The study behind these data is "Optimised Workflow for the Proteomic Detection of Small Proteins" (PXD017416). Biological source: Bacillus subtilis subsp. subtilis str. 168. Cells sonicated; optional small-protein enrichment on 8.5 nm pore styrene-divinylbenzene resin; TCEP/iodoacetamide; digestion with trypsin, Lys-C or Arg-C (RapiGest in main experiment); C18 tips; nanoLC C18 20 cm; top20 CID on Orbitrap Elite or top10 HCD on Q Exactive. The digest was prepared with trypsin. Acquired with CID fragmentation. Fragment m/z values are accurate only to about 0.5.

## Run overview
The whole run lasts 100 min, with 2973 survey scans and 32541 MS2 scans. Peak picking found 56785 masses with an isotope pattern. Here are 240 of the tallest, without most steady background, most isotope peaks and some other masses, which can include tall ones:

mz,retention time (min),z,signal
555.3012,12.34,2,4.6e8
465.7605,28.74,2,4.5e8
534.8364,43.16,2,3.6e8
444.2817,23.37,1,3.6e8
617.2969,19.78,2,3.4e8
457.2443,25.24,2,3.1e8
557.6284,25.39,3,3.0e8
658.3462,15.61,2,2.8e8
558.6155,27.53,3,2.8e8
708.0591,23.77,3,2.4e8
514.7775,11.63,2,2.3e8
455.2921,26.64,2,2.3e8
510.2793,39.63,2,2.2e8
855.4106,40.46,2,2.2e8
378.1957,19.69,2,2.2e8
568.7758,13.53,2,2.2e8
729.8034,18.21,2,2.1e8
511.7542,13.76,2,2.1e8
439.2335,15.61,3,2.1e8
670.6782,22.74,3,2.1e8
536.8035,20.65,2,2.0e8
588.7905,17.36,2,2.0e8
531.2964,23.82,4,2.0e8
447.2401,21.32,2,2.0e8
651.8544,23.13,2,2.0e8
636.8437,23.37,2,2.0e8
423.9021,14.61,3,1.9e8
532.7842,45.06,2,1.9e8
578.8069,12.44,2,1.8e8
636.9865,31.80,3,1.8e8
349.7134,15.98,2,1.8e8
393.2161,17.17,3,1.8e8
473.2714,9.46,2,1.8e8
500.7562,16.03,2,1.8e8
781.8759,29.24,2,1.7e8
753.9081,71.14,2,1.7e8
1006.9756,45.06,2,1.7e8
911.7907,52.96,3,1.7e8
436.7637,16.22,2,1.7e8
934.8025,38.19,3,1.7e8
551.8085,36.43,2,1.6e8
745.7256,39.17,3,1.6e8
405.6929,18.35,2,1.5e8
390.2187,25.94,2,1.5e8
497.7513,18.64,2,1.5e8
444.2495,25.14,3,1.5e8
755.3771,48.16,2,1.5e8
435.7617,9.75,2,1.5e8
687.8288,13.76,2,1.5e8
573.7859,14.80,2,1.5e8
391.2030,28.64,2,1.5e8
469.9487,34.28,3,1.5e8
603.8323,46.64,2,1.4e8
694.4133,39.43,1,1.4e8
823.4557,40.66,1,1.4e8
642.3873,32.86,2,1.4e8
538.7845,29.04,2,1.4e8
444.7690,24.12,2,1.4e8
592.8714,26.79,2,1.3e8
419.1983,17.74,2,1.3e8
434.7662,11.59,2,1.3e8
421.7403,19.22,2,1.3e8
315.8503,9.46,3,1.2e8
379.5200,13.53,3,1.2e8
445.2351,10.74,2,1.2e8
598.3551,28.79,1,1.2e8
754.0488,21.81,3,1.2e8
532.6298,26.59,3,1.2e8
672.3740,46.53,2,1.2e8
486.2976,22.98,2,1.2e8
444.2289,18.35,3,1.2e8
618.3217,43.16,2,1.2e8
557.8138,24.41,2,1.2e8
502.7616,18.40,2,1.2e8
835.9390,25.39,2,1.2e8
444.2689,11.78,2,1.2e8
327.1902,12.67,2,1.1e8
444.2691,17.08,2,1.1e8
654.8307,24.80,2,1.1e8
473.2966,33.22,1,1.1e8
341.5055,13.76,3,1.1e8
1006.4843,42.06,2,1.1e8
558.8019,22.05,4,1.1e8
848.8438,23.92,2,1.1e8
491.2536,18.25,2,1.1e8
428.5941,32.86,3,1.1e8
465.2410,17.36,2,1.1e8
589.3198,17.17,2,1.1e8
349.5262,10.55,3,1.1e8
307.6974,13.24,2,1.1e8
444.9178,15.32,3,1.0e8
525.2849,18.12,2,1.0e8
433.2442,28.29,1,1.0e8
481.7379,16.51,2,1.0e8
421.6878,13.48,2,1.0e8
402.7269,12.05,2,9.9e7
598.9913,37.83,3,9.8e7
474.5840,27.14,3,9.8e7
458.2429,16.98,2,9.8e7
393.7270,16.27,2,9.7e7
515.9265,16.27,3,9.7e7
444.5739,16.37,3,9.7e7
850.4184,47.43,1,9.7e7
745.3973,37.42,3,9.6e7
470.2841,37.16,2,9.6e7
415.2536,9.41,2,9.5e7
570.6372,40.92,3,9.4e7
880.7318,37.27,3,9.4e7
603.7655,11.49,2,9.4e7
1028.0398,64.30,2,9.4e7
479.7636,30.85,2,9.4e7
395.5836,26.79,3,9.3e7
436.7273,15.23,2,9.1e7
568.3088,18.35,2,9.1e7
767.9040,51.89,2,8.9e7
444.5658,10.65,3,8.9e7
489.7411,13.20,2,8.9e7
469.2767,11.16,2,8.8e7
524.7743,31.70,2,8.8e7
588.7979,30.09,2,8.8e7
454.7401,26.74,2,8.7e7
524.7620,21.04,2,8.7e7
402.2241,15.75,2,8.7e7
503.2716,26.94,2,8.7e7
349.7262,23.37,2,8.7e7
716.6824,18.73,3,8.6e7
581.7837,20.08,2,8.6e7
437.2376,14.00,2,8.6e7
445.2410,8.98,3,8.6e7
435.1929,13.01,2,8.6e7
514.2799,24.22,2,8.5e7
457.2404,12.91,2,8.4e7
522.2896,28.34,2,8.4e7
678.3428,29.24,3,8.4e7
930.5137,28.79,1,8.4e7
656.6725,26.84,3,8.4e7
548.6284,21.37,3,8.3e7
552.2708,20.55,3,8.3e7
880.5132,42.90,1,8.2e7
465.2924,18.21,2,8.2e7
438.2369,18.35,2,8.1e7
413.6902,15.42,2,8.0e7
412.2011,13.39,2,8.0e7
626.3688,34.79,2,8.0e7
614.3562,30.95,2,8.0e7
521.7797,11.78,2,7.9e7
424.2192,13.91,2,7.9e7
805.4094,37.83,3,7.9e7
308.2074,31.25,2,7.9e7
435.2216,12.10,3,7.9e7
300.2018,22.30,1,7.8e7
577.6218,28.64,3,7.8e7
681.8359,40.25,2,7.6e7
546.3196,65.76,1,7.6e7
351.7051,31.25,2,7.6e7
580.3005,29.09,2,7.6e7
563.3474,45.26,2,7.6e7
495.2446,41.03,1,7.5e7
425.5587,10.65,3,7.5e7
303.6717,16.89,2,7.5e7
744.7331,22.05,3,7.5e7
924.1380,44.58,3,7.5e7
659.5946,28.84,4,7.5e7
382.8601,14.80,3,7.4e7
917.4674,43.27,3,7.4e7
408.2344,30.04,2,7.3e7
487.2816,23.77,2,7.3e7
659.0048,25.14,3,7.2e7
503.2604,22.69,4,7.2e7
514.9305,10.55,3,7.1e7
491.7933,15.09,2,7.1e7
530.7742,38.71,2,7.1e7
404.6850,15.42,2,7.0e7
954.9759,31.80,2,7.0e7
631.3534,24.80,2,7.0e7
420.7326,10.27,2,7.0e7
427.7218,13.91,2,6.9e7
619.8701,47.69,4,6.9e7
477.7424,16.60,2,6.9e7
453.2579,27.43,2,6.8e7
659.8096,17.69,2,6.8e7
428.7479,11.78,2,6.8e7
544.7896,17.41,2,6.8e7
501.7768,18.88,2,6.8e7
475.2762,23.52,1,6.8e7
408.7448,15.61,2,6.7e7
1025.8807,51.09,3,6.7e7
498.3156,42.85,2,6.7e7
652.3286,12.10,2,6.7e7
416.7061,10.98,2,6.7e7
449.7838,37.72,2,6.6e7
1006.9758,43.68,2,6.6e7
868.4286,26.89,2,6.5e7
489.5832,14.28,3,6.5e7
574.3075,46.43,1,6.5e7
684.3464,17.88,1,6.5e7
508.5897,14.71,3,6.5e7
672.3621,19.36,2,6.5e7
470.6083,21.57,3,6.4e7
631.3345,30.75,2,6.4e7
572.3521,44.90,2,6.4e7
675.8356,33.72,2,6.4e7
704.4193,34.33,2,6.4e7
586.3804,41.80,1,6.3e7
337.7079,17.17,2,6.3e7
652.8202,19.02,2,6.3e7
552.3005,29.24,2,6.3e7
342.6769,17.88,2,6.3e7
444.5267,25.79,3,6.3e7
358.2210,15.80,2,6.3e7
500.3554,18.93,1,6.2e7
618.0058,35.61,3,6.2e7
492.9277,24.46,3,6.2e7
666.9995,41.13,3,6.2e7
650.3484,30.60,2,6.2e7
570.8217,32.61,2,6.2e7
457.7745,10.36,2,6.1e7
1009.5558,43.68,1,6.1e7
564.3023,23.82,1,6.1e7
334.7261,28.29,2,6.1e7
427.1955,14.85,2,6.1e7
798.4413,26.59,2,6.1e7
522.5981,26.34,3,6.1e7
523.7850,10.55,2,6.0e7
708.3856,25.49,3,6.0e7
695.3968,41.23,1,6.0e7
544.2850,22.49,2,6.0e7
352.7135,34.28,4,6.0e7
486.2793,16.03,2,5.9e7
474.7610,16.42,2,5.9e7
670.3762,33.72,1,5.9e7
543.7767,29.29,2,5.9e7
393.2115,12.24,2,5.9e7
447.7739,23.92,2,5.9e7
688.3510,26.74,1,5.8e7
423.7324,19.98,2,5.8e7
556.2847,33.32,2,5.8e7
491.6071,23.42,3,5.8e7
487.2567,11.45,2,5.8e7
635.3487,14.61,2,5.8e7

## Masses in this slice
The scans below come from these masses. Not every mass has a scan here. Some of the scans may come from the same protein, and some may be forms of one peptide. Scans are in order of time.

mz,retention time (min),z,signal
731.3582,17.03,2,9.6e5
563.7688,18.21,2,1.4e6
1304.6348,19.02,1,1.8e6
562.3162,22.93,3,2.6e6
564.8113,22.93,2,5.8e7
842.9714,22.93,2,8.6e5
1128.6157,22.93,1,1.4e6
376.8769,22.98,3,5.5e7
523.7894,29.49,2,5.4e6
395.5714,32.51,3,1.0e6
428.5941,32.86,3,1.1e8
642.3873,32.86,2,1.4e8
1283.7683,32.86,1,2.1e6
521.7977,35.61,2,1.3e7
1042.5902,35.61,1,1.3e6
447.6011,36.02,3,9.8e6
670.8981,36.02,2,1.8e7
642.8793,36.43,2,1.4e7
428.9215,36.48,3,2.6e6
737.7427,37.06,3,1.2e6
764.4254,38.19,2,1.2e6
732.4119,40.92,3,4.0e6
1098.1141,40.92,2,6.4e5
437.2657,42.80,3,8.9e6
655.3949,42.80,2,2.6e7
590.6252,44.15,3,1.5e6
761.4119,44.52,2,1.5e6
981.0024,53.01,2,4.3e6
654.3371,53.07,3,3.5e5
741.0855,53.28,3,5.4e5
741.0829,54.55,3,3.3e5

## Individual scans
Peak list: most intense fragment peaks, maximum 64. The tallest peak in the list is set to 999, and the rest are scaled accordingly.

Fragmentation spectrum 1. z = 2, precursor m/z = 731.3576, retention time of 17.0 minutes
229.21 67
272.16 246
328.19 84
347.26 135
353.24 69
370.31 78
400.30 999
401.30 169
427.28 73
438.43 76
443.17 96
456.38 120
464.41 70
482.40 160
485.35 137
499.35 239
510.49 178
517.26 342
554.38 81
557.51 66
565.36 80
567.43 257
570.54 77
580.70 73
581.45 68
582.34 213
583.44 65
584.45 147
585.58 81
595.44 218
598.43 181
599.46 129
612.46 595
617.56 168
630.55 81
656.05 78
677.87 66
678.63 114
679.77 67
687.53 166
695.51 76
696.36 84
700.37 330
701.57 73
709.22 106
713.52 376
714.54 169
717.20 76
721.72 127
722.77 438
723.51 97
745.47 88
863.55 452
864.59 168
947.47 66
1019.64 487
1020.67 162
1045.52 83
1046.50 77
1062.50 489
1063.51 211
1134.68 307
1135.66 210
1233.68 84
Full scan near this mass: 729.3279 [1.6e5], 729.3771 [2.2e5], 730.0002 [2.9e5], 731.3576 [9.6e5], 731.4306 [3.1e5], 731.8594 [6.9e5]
Suggested sequence: NNVDGVYNADPRK 99%
Assigned peaks: 229.21 = b2, 328.19 = b3, 400.30 = y3, 401.30 = y3 13C, 443.17 = b4, 510.49 = y9++, 582.34 = b6-NH3, 583.44 = b6-NH3 13C, 617.56 = y11++, 700.37 = y6, 701.57 = y6 13C, 722.77 = parent-H2O++, 745.47 = b7-NH3, 863.55 = y7, 864.59 = y7 13C, 947.47 = b9, 1019.64 = y9, 1020.67 = y9 13C, 1045.52 = b10-NH3, 1062.50 = b10, 1063.51 = b10 13C, 1134.68 = y10, 1135.66 = y10 13C, 1233.68 = y11

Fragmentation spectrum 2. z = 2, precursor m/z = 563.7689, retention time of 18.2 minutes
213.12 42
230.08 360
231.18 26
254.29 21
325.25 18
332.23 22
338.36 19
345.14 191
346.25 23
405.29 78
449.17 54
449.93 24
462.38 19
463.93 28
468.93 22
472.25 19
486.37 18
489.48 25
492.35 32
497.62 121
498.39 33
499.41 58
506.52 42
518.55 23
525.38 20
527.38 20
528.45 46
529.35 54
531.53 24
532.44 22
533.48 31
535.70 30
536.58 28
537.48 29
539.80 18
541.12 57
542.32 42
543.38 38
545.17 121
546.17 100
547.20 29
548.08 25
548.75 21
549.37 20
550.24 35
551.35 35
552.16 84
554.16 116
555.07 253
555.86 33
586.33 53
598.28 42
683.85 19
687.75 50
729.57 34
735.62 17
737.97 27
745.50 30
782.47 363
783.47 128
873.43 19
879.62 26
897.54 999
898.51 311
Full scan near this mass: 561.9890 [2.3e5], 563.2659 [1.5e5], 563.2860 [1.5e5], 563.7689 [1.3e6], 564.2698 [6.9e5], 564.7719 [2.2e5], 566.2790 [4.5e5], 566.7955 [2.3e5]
Suggested sequence: RPGSMGPVDPN 99%
Assigned peaks: 213.12 = y2-NH3, 230.08 = y2, 254.29 = b2, 345.14 = y3, 497.62 = b10++, 529.35 = b5, 555.07 = parent-H2O++, 586.33 = b6, 598.28 = y6, 782.47 = b8, 783.47 = b8 13C, 897.54 = b9, 898.51 = b9 13C

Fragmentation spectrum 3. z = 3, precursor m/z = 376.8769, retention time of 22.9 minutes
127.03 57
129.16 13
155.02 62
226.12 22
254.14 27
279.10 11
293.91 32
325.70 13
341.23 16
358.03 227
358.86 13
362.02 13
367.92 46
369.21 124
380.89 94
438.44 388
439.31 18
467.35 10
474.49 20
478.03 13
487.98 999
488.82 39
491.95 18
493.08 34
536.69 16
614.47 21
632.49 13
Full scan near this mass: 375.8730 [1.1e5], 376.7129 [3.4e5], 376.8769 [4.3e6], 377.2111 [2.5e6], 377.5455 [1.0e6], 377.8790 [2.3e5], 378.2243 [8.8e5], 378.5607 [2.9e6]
Suggested sequence: GPVDPNRVFK 99%
Assigned peaks: 127.03 = a2, 155.02 = b2, 226.12 = a3, 254.14 = b3, 358.03 = y9+++, 369.21 = b4, 380.89 = y6++, 438.44 = y7++, 487.98 = y8++

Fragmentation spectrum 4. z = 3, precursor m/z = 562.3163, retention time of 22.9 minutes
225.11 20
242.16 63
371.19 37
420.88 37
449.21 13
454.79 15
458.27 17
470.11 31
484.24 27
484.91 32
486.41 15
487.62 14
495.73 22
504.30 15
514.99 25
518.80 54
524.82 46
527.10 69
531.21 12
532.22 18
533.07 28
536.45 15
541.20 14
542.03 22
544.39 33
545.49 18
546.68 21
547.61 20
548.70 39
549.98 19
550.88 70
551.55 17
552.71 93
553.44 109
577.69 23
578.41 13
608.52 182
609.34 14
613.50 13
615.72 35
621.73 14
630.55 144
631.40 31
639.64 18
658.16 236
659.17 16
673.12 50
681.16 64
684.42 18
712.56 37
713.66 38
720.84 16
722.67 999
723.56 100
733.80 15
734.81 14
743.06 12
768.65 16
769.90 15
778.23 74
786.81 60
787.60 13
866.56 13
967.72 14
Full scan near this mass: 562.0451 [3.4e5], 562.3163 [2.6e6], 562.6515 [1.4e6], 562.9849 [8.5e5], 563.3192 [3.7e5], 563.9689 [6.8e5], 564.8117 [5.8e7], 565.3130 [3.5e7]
Suggested sequence: IQEVVSNVGRVSGNVK 99%
Assigned peaks: 225.11 = b2-NH3, 242.16 = b2, 371.19 = b3, 470.11 = b4, 542.03 = b10++, 608.52 = y12++, 658.16 = y13++, 722.67 = y14++

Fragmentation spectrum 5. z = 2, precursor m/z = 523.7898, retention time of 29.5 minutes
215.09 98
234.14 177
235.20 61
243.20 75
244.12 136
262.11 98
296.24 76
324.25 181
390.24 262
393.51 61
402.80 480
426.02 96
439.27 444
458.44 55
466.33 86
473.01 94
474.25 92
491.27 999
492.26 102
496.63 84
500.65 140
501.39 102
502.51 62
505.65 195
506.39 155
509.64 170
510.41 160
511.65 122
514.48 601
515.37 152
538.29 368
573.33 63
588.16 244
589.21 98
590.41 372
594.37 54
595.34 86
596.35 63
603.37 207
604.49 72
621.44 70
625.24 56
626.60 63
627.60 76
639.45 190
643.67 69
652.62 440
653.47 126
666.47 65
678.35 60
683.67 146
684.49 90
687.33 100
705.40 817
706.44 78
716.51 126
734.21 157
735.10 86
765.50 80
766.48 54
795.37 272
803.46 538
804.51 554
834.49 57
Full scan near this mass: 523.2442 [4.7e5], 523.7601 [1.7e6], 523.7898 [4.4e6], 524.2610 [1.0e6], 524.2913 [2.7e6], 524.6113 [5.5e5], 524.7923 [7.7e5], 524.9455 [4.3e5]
Suggested sequence: EIVDVTGVSK 99%
Assigned peaks: 215.09 = a2, 234.14 = y2, 243.20 = b2, 324.25 = b3-H2O, 390.24 = y4, 402.80 = y8++, 439.27 = b4-H2O, 491.27 = y5, 492.26 = y5 13C, 514.48 = parent-H2O++, 538.29 = b5-H2O, 573.33 = y6-NH3, 590.41 = y6, 687.33 = y7-H2O, 705.40 = y7, 706.44 = y7 13C, 795.37 = b8-H2O, 804.51 = y8

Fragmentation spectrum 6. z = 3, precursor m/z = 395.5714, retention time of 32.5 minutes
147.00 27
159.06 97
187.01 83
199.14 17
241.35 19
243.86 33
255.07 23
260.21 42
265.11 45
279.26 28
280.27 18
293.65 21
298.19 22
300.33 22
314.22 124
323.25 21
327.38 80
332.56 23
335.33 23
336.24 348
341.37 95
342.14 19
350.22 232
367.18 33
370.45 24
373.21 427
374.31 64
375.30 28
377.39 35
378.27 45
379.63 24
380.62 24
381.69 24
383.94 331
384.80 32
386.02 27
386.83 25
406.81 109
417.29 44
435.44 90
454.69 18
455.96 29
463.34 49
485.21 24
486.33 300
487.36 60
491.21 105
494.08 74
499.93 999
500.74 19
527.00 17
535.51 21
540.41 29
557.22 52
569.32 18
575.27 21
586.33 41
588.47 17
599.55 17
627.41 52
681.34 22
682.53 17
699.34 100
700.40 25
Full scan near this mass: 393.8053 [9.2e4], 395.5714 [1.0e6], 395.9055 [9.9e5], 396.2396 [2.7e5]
Suggested sequence: DAERNLLLIK 99%
Assigned peaks: 147.00 = y1, 159.06 = a2, 187.01 = b2, 260.21 = y2, 293.65 = b5++, 300.33 = y5++, 341.37 = b6-H2O++, 350.22 = b6++, 373.21 = y3, 374.31 = y3 13C, 406.81 = b7++, 435.44 = y7++, 486.33 = y4, 487.36 = y4 13C, 491.21 = y8-NH3++ or y8-H2O++, 499.93 = y8++, 586.33 = b5, 681.34 = b6-H2O, 699.34 = b6, 700.40 = b6 13C

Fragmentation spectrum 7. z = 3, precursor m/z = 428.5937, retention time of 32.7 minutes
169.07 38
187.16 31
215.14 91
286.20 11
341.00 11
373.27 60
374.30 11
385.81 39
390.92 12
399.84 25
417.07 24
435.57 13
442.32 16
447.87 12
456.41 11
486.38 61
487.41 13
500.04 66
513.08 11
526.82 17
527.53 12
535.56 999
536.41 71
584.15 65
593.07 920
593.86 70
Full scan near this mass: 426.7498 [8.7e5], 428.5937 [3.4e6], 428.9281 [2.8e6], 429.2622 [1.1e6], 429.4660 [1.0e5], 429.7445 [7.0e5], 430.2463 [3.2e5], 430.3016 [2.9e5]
Relative to scan 6, this peptide measures about 99.07 Da heavier. The peaks in common include scan 6's y3, y4 and y8++. Moved by the same mass, divided by the ion's charge: that scan's b6++ to 399.84 (b7++ here).
Suggested sequence: VDAERNLLLIK 99%
Assigned peaks: 215.14 = b2, 373.27 = y3, 374.30 = y3 13C, 399.84 = b7++, 486.38 = y4, 487.41 = y4 13C, 500.04 = y8++, 535.56 = y9++, 593.07 = y10++

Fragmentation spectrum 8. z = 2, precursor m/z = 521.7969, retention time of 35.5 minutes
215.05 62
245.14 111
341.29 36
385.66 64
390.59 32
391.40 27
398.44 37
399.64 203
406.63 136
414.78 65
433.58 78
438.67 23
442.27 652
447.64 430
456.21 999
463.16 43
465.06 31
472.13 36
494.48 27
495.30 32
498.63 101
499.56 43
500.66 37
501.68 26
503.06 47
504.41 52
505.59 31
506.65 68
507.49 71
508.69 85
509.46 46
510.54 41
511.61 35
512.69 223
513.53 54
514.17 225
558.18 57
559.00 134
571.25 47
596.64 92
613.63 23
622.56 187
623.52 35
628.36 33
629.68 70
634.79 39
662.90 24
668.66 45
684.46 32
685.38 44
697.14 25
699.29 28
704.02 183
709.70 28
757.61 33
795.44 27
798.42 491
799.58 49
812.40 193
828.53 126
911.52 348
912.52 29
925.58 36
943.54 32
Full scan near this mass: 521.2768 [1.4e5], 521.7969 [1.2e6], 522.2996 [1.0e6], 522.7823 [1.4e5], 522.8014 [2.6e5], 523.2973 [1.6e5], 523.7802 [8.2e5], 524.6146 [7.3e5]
Relative to scan 7, the neutral mass is about 241.18 Da lighter. The peaks in common include scan 7's b2 and b7++. Moved by the same mass, divided by the ion's charge: that scan's y4 to 245.14 (y2 here), y9++ to 414.78 (y7++ here).
Suggested sequence: VDAERNLLL 99%
Assigned peaks: 215.05 = b2, 245.14 = y2, 399.64 = b7++, 414.78 = y7++, 456.21 = b8++, 512.69 = parent-H2O++, 571.25 = b5, 628.36 = y5, 685.38 = b6, 798.42 = b7, 799.58 = b7 13C, 828.53 = y7, 911.52 = b8, 912.52 = b8 13C, 925.58 = y8-H2O, 943.54 = y8

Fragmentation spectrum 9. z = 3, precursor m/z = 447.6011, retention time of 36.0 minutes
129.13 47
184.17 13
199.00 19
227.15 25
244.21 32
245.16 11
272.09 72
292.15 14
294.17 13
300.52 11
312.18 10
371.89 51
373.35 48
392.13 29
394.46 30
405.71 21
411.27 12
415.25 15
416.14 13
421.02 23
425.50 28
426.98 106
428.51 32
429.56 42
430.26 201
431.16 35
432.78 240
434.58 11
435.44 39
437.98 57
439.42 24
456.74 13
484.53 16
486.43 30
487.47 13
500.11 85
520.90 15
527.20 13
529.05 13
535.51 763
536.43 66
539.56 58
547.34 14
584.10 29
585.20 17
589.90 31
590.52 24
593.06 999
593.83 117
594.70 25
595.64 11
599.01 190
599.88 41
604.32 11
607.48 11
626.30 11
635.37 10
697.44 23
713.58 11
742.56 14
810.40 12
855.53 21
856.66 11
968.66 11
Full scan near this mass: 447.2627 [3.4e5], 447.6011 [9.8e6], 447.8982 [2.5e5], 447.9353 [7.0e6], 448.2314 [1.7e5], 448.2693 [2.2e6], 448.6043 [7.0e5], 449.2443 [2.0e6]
Compared with scan 7, this peptide measures about 57.02 Da heavier. The peaks in common include scan 7's y3, y4, y8++, y9++ and y10++. Moved by the same mass, divided by the ion's charge: scan 7's b2 to 272.09, b7++ to 428.51.
Suggested sequence: (cam)-VDAERNLLLIK 85%
Assigned peaks: 244.21 = a2, 272.09 = b2, 371.89 = b6++, 373.35 = y3, 426.98 = y7-NH3++, 428.51 = b7++, 435.44 = y7++, 486.43 = y4, 487.47 = y4 13C, 500.11 = y8++, 535.51 = y9++, 593.06 = y10++, 855.53 = b7, 856.66 = b7 13C

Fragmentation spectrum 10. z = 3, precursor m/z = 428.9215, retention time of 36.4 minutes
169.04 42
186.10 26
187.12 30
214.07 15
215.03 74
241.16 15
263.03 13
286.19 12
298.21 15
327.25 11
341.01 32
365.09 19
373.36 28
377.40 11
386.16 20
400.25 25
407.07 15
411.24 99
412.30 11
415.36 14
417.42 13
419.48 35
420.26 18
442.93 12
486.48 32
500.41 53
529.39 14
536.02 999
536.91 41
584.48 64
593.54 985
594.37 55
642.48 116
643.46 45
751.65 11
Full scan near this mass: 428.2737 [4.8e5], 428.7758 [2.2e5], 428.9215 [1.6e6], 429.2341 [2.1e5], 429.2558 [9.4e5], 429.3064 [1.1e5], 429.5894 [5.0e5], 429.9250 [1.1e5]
Relative to scan 7, this peptide measures about 0.98 Da heavier. Recurring here: scan 7's b2, b7++, y3, y4, y8++, y9++ and y10++.
Suggested sequence: VDAERN(deam)LLLIK 90%
Assigned peaks: 215.03 = b2, 373.36 = y3, 400.25 = b7++, 486.48 = y4, 500.41 = y8++, 536.02 = y9++, 584.48 = y10-H2O++, 593.54 = y10++

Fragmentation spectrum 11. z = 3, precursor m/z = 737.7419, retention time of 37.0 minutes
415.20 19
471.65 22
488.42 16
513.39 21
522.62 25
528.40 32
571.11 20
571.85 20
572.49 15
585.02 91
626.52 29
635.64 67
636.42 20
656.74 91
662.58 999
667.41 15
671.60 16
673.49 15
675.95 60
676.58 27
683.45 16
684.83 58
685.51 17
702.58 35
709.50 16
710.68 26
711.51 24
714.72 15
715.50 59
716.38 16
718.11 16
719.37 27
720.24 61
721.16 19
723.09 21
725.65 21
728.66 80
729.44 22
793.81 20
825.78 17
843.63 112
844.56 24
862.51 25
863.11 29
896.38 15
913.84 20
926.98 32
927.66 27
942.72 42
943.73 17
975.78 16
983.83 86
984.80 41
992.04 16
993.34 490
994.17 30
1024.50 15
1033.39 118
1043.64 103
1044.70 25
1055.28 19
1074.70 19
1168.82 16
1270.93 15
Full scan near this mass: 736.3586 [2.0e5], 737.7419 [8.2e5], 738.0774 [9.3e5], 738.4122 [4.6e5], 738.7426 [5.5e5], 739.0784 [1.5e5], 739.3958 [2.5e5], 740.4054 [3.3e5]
Suggested sequence: LLPGRM(ox)GGEQITVQNLEIVK 95%
Assigned peaks: 522.62 = y9++, 528.40 = b10++, 585.02 = b11++, 635.64 = b12++, 662.58 = y18+++, 715.50 = y6, 716.38 = y6 13C, 843.63 = y7, 844.56 = y7 13C, 862.51 = b16++, 927.66 = b9, 942.72 = y8, 943.73 = y8 13C, 983.83 = b18++, 993.34 = y18++, 1033.39 = b19++, 1043.64 = y9, 1044.70 = y9 13C

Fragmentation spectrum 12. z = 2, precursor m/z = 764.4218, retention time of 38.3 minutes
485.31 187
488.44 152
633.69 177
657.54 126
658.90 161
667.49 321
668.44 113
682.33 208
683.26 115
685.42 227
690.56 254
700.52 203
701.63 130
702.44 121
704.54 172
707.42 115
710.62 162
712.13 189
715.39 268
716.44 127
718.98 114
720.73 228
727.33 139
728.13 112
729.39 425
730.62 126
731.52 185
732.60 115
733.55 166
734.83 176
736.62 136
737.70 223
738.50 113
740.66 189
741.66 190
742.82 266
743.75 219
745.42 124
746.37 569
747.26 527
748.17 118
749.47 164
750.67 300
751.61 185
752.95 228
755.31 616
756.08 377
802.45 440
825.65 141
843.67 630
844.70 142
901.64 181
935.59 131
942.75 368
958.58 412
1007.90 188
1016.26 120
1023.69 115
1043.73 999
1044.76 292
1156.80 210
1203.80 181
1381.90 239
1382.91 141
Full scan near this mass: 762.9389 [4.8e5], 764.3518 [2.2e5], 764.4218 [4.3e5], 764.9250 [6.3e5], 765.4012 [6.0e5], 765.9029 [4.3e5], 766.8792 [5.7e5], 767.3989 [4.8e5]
Compared with scan 11, this peptide measures about 683.37 Da lighter. Shared peaks include scan 11's y6, y7, y8 and y9.
Suggested sequence: GGEQITVQNLEIVK 99%
Assigned peaks: 485.31 = b5, 488.44 = y4, 667.49 = b7-H2O, 685.42 = b7, 715.39 = y6, 716.44 = y6 13C, 755.31 = parent-H2O++, 843.67 = y7, 844.70 = y7 13C, 942.75 = y8, 1023.69 = b10-NH3, 1043.73 = y9, 1044.76 = y9 13C, 1156.80 = y10, 1381.90 = b13, 1382.91 = b13 13C

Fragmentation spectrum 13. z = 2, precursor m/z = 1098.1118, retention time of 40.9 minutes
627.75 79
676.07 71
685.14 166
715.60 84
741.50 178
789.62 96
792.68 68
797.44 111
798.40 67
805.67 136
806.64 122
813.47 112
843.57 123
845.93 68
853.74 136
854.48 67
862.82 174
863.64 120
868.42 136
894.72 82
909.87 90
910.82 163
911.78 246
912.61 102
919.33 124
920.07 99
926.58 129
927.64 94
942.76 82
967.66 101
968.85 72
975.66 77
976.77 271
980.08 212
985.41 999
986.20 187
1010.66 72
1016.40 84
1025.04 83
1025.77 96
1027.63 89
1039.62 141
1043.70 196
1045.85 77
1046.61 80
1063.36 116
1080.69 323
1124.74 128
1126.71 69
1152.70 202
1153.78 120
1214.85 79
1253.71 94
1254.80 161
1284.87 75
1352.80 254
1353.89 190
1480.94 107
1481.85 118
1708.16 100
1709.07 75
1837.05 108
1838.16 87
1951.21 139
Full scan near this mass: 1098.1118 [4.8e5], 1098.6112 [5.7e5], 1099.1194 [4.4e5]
Relative to scan 11, the neutral mass is about 15.99 Da lighter. Shared peaks include scan 11's y6, y7, y8 and y9. Shifted by that mass, divided by the ion's charge: that scan's b16++ to 854.48, b18++ to 975.66, y18++ to 985.41.
Suggested sequence: LLPGRMGGEQITVQNLEIVK 99%
Assigned peaks: 715.60 = y6, 843.57 = y7, 854.48 = b16++, 942.76 = y8, 975.66 = b18++, 985.41 = y18++, 1039.62 = b10, 1043.70 = y9, 1124.74 = a11, 1152.70 = b11, 1153.78 = b11 13C, 1253.71 = b12, 1284.87 = y11, 1352.80 = b13, 1353.89 = b13 13C, 1480.94 = b14, 1481.85 = b14 13C, 1837.05 = b17, 1838.16 = b17 13C

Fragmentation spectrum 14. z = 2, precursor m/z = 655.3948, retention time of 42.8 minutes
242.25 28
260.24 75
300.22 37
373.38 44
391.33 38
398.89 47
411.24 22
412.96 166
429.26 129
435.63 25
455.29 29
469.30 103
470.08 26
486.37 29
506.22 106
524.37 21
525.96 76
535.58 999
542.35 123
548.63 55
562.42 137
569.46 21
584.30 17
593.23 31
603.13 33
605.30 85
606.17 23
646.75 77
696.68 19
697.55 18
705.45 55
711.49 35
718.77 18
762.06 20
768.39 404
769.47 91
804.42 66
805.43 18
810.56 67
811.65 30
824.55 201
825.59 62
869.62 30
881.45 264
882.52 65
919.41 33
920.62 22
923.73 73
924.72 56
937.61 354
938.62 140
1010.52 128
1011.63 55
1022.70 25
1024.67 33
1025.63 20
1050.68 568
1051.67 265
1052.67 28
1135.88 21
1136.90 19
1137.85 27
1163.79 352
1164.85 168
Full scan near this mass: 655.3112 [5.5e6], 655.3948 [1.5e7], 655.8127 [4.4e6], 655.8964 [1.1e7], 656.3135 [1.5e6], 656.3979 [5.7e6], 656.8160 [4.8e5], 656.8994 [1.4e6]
Relative to scan 7, the neutral mass is about 26.02 Da heavier. The peaks in common include scan 7's y3, y4 and y9++. Moved by the same mass, divided by the ion's charge: scan 7's b7++ to 412.96.
Suggested sequence: (+26)-VDAERNLLLIK 85%
Assigned peaks: 242.25 = y2-H2O, 260.24 = y2, 373.38 = y3, 412.96 = b7++, 469.30 = b8++ or y4-NH3, 486.37 = y4, 535.58 = y9++, 569.46 = a5, 711.49 = b6, 824.55 = b7, 825.59 = b7 13C, 869.62 = y7, 937.61 = b8, 938.62 = b8 13C, 1022.70 = a9, 1050.68 = b9, 1051.67 = b9 13C, 1163.79 = b10, 1164.85 = b10 13C

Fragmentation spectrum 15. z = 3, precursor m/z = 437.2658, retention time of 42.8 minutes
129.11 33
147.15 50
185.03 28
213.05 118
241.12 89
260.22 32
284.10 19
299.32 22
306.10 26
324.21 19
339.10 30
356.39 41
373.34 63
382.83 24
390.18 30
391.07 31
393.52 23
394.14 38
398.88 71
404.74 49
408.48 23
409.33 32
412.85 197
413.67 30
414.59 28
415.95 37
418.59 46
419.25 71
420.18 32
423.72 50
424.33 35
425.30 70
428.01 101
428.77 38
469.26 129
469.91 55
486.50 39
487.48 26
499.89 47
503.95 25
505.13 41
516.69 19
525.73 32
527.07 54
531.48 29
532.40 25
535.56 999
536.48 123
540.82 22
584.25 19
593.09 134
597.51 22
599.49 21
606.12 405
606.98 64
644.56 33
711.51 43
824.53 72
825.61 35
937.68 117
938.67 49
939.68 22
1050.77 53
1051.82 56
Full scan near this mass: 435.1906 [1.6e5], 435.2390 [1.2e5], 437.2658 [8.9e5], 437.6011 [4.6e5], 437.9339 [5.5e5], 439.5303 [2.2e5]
Same neutral mass as scan 14, at another charge and at about the same time. The peaks in common include scan 14's b7, b7++, b8, b9, y2, y3, y4 and y9++.
Suggested sequence: (+26)-VDAERNLLLIK 85%
Assigned peaks: 147.15 = y1, 213.05 = a2, 241.12 = b2, 260.22 = y2, 299.32 = b5++, 373.34 = y3, 412.85 = b7++, 469.26 = b8++ or y4-NH3, 486.50 = y4, 499.89 = y8++, 535.56 = y9++, 593.09 = y10++, 597.51 = b5, 599.49 = y5, 711.51 = b6, 824.53 = b7, 825.61 = b7 13C, 937.68 = b8, 938.67 = b8 13C, 1050.77 = b9

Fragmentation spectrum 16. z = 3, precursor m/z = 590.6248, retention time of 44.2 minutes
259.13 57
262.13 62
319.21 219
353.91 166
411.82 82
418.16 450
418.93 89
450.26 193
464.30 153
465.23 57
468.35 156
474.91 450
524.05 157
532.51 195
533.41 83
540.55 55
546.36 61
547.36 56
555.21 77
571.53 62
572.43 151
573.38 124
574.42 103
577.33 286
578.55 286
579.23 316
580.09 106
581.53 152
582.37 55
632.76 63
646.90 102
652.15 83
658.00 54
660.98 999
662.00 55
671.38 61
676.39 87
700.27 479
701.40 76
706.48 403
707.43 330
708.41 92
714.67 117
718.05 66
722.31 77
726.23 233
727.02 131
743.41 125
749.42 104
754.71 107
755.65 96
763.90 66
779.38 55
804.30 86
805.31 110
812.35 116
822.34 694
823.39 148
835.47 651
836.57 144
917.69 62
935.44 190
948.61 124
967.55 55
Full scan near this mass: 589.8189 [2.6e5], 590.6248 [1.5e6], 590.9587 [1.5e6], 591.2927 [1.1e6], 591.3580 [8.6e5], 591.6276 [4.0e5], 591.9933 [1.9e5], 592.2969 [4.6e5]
Suggested sequence: N(deam)GVFVMGEN(deam)IEQFKR 25%; alternatively N(deam)GVFVMGENIEQ(deam)FKR 20%
Assigned peaks (first sequence): 353.91 = b7++, 418.16 = b8++, 450.26 = y3, 468.35 = y7++, 532.51 = b10++, 578.55 = y4, 660.98 = b12++, 676.39 = y11++, 706.48 = b7, 835.47 = b8, 836.57 = b8 13C, 935.44 = y7

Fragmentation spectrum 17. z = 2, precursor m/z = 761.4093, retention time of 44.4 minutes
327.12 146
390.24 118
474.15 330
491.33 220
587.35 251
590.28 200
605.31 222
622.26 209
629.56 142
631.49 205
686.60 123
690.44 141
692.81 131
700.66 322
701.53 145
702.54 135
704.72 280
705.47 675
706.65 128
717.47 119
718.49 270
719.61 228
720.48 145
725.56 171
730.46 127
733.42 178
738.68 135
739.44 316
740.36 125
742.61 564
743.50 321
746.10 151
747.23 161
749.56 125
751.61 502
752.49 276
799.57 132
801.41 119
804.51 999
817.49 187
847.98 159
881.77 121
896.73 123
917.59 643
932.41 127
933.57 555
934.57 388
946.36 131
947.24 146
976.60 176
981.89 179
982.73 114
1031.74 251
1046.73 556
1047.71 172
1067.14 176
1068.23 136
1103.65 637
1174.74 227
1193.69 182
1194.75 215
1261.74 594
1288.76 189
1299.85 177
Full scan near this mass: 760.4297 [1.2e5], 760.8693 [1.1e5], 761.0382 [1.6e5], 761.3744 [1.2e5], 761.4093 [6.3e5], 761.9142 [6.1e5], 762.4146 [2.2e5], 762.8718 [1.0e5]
Relative to scan 5, this peptide measures about 475.24 Da heavier. Recurring here: that scan's y4, y5, y6, y7 and y8. Shifted by that mass: that scan's b2 to 718.49 (b7 here).
Suggested sequence: IFSAGEIVDVTGVSK 99%
Assigned peaks: 390.24 = y4, 491.33 = y5, 587.35 = b6-H2O, 590.28 = y6, 605.31 = b6, 631.49 = y13++, 690.44 = a7, 705.47 = y7, 706.65 = y7 13C, 718.49 = b7, 799.57 = b8-H2O, 804.51 = y8, 817.49 = b8, 917.59 = y9, 932.41 = b9, 1031.74 = b10, 1046.73 = y10, 1047.71 = y10 13C, 1103.65 = y11, 1174.74 = y12, 1261.74 = y13, 1288.76 = b13

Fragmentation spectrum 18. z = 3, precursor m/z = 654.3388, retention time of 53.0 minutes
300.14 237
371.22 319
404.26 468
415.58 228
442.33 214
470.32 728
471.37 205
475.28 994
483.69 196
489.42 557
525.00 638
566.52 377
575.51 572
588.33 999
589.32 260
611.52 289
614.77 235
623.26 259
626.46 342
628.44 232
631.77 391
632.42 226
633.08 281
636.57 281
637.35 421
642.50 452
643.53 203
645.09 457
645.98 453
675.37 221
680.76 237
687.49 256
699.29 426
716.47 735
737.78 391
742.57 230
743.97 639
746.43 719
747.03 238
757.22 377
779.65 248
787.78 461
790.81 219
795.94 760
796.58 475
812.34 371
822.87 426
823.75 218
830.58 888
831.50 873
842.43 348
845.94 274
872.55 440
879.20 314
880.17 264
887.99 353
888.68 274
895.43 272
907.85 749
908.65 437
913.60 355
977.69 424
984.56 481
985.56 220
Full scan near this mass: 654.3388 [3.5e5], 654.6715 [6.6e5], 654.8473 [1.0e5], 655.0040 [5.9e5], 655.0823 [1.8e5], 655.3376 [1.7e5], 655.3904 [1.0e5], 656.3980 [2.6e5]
Suggested sequence: ADLAVNDLTAFNQLADAAK 99%
Assigned peaks: 300.14 = b3, 371.22 = b4, 404.26 = y4, 442.33 = a5, 470.32 = b5, 471.37 = b5 13C, 475.28 = y5, 489.42 = y9++, 525.00 = y10++, 566.52 = b11++, 575.51 = y11++, 588.33 = y6, 589.32 = y6 13C, 631.77 = y12++, 687.49 = b13++, 699.29 = b7, 716.47 = y7, 743.97 = b14++, 746.43 = y14++, 779.65 = b15++, 795.94 = y15++, 830.58 = y8, 872.55 = b17++, 887.99 = y17++, 907.85 = b18++, 913.60 = b9, 977.69 = y9, 984.56 = b10, 985.56 = b10 13C

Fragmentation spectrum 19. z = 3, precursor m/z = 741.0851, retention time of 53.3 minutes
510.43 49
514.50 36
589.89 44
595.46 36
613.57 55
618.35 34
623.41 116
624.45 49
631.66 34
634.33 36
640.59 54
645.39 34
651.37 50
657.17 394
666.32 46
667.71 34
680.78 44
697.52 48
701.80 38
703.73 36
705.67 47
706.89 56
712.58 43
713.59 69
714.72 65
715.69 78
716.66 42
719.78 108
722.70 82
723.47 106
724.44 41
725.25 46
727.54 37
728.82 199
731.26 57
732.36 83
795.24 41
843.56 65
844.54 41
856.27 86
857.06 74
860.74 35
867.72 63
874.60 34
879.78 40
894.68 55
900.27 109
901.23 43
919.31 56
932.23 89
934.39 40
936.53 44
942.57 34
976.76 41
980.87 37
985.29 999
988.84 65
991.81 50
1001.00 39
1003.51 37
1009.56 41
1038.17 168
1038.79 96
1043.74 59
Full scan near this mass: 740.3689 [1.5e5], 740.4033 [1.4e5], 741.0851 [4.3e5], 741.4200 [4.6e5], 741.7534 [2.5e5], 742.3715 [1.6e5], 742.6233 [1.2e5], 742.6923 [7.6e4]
Relative to scan 13, the neutral mass is about 26.02 Da heavier. Recurring here: that scan's y7, y8, y9 and y18++.
Suggested sequence: (+26)-LLPGRMGGEQITVQNLEIVK 85%
Assigned peaks: 657.17 = y18+++, 723.47 = a7, 843.56 = y7, 844.54 = y7 13C, 932.23 = b17++, 942.57 = y8, 985.29 = y18++, 1038.17 = b19++, 1043.74 = y9

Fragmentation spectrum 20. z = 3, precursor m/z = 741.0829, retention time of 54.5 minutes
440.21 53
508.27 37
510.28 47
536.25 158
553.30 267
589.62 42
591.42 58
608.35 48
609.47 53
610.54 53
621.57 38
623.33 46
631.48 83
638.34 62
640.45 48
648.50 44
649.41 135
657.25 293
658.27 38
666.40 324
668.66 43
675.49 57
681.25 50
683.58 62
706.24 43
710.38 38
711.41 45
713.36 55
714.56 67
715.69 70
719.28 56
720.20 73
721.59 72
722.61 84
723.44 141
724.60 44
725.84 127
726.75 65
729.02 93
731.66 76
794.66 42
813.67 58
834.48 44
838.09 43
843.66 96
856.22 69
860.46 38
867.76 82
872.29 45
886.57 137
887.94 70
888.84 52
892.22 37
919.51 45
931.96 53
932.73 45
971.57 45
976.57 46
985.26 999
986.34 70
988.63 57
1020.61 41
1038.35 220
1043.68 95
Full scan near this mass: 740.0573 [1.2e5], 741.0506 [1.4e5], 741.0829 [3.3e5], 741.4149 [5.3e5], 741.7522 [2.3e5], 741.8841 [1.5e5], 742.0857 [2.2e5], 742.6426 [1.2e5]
Suggested sequence: no reliable match

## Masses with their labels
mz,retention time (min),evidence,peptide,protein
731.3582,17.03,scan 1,NNVDGVYNADPRK,pyrH
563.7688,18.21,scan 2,RPGSMGPVDPN,rplC
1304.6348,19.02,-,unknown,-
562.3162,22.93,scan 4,IQEVVSNVGRVSGNVK,atpG
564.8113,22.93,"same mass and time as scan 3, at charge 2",GPVDPNRVFK,rplC
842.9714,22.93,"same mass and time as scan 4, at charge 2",IQEVVSNVGRVSGNVK,atpG
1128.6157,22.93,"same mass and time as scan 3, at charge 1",GPVDPNRVFK,rplC
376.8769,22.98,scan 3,GPVDPNRVFK,rplC
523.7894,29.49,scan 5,EIVDVTGVSK,rplC
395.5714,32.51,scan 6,DAERNLLLIK,rplC
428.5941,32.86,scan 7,VDAERNLLLIK,rplC
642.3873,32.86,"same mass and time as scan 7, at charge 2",VDAERNLLLIK,rplC
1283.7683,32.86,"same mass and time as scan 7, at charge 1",VDAERNLLLIK,rplC
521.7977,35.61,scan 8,VDAERNLLL,rplC
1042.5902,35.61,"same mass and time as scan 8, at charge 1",VDAERNLLL,rplC
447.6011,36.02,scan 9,(cam)-VDAERNLLLIK,rplC
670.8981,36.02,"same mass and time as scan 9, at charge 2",(cam)-VDAERNLLLIK,rplC
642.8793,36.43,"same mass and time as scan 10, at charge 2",VDAERN(deam)LLLIK,rplC
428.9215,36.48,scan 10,VDAERN(deam)LLLIK,rplC
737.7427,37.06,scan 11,LLPGRM(ox)GGEQITVQNLEIVK,rplC
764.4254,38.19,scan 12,GGEQITVQNLEIVK,rplC
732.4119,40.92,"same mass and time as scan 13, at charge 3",LLPGRMGGEQITVQNLEIVK,rplC
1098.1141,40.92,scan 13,LLPGRMGGEQITVQNLEIVK,rplC
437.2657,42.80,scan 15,(+26)-VDAERNLLLIK,rplC
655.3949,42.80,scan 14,(+26)-VDAERNLLLIK,rplC
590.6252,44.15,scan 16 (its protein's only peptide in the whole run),N(deam)GVFVMGEN(deam)IEQFKR (only a guess),"Metal-binding protein (A0AC61YZU8), if the peptide is right (rests on one peptide)"
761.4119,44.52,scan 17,IFSAGEIVDVTGVSK,rplC
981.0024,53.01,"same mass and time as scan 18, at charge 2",ADLAVNDLTAFNQLADAAK,rplT
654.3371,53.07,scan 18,ADLAVNDLTAFNQLADAAK,rplT
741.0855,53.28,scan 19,(+26)-LLPGRMGGEQITVQNLEIVK,rplC
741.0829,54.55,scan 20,unknown,-

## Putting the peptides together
- Scans 2, 3, 5, 6, 7, 8, 9, 10, 11, 12, 13, 14, 15, 17 and 19: 9 peptides of Large ribosomal subunit protein uL3 (rplC, P42920). These scans cover residues 101-115, 142-156 and 159-189 of its 209 residues.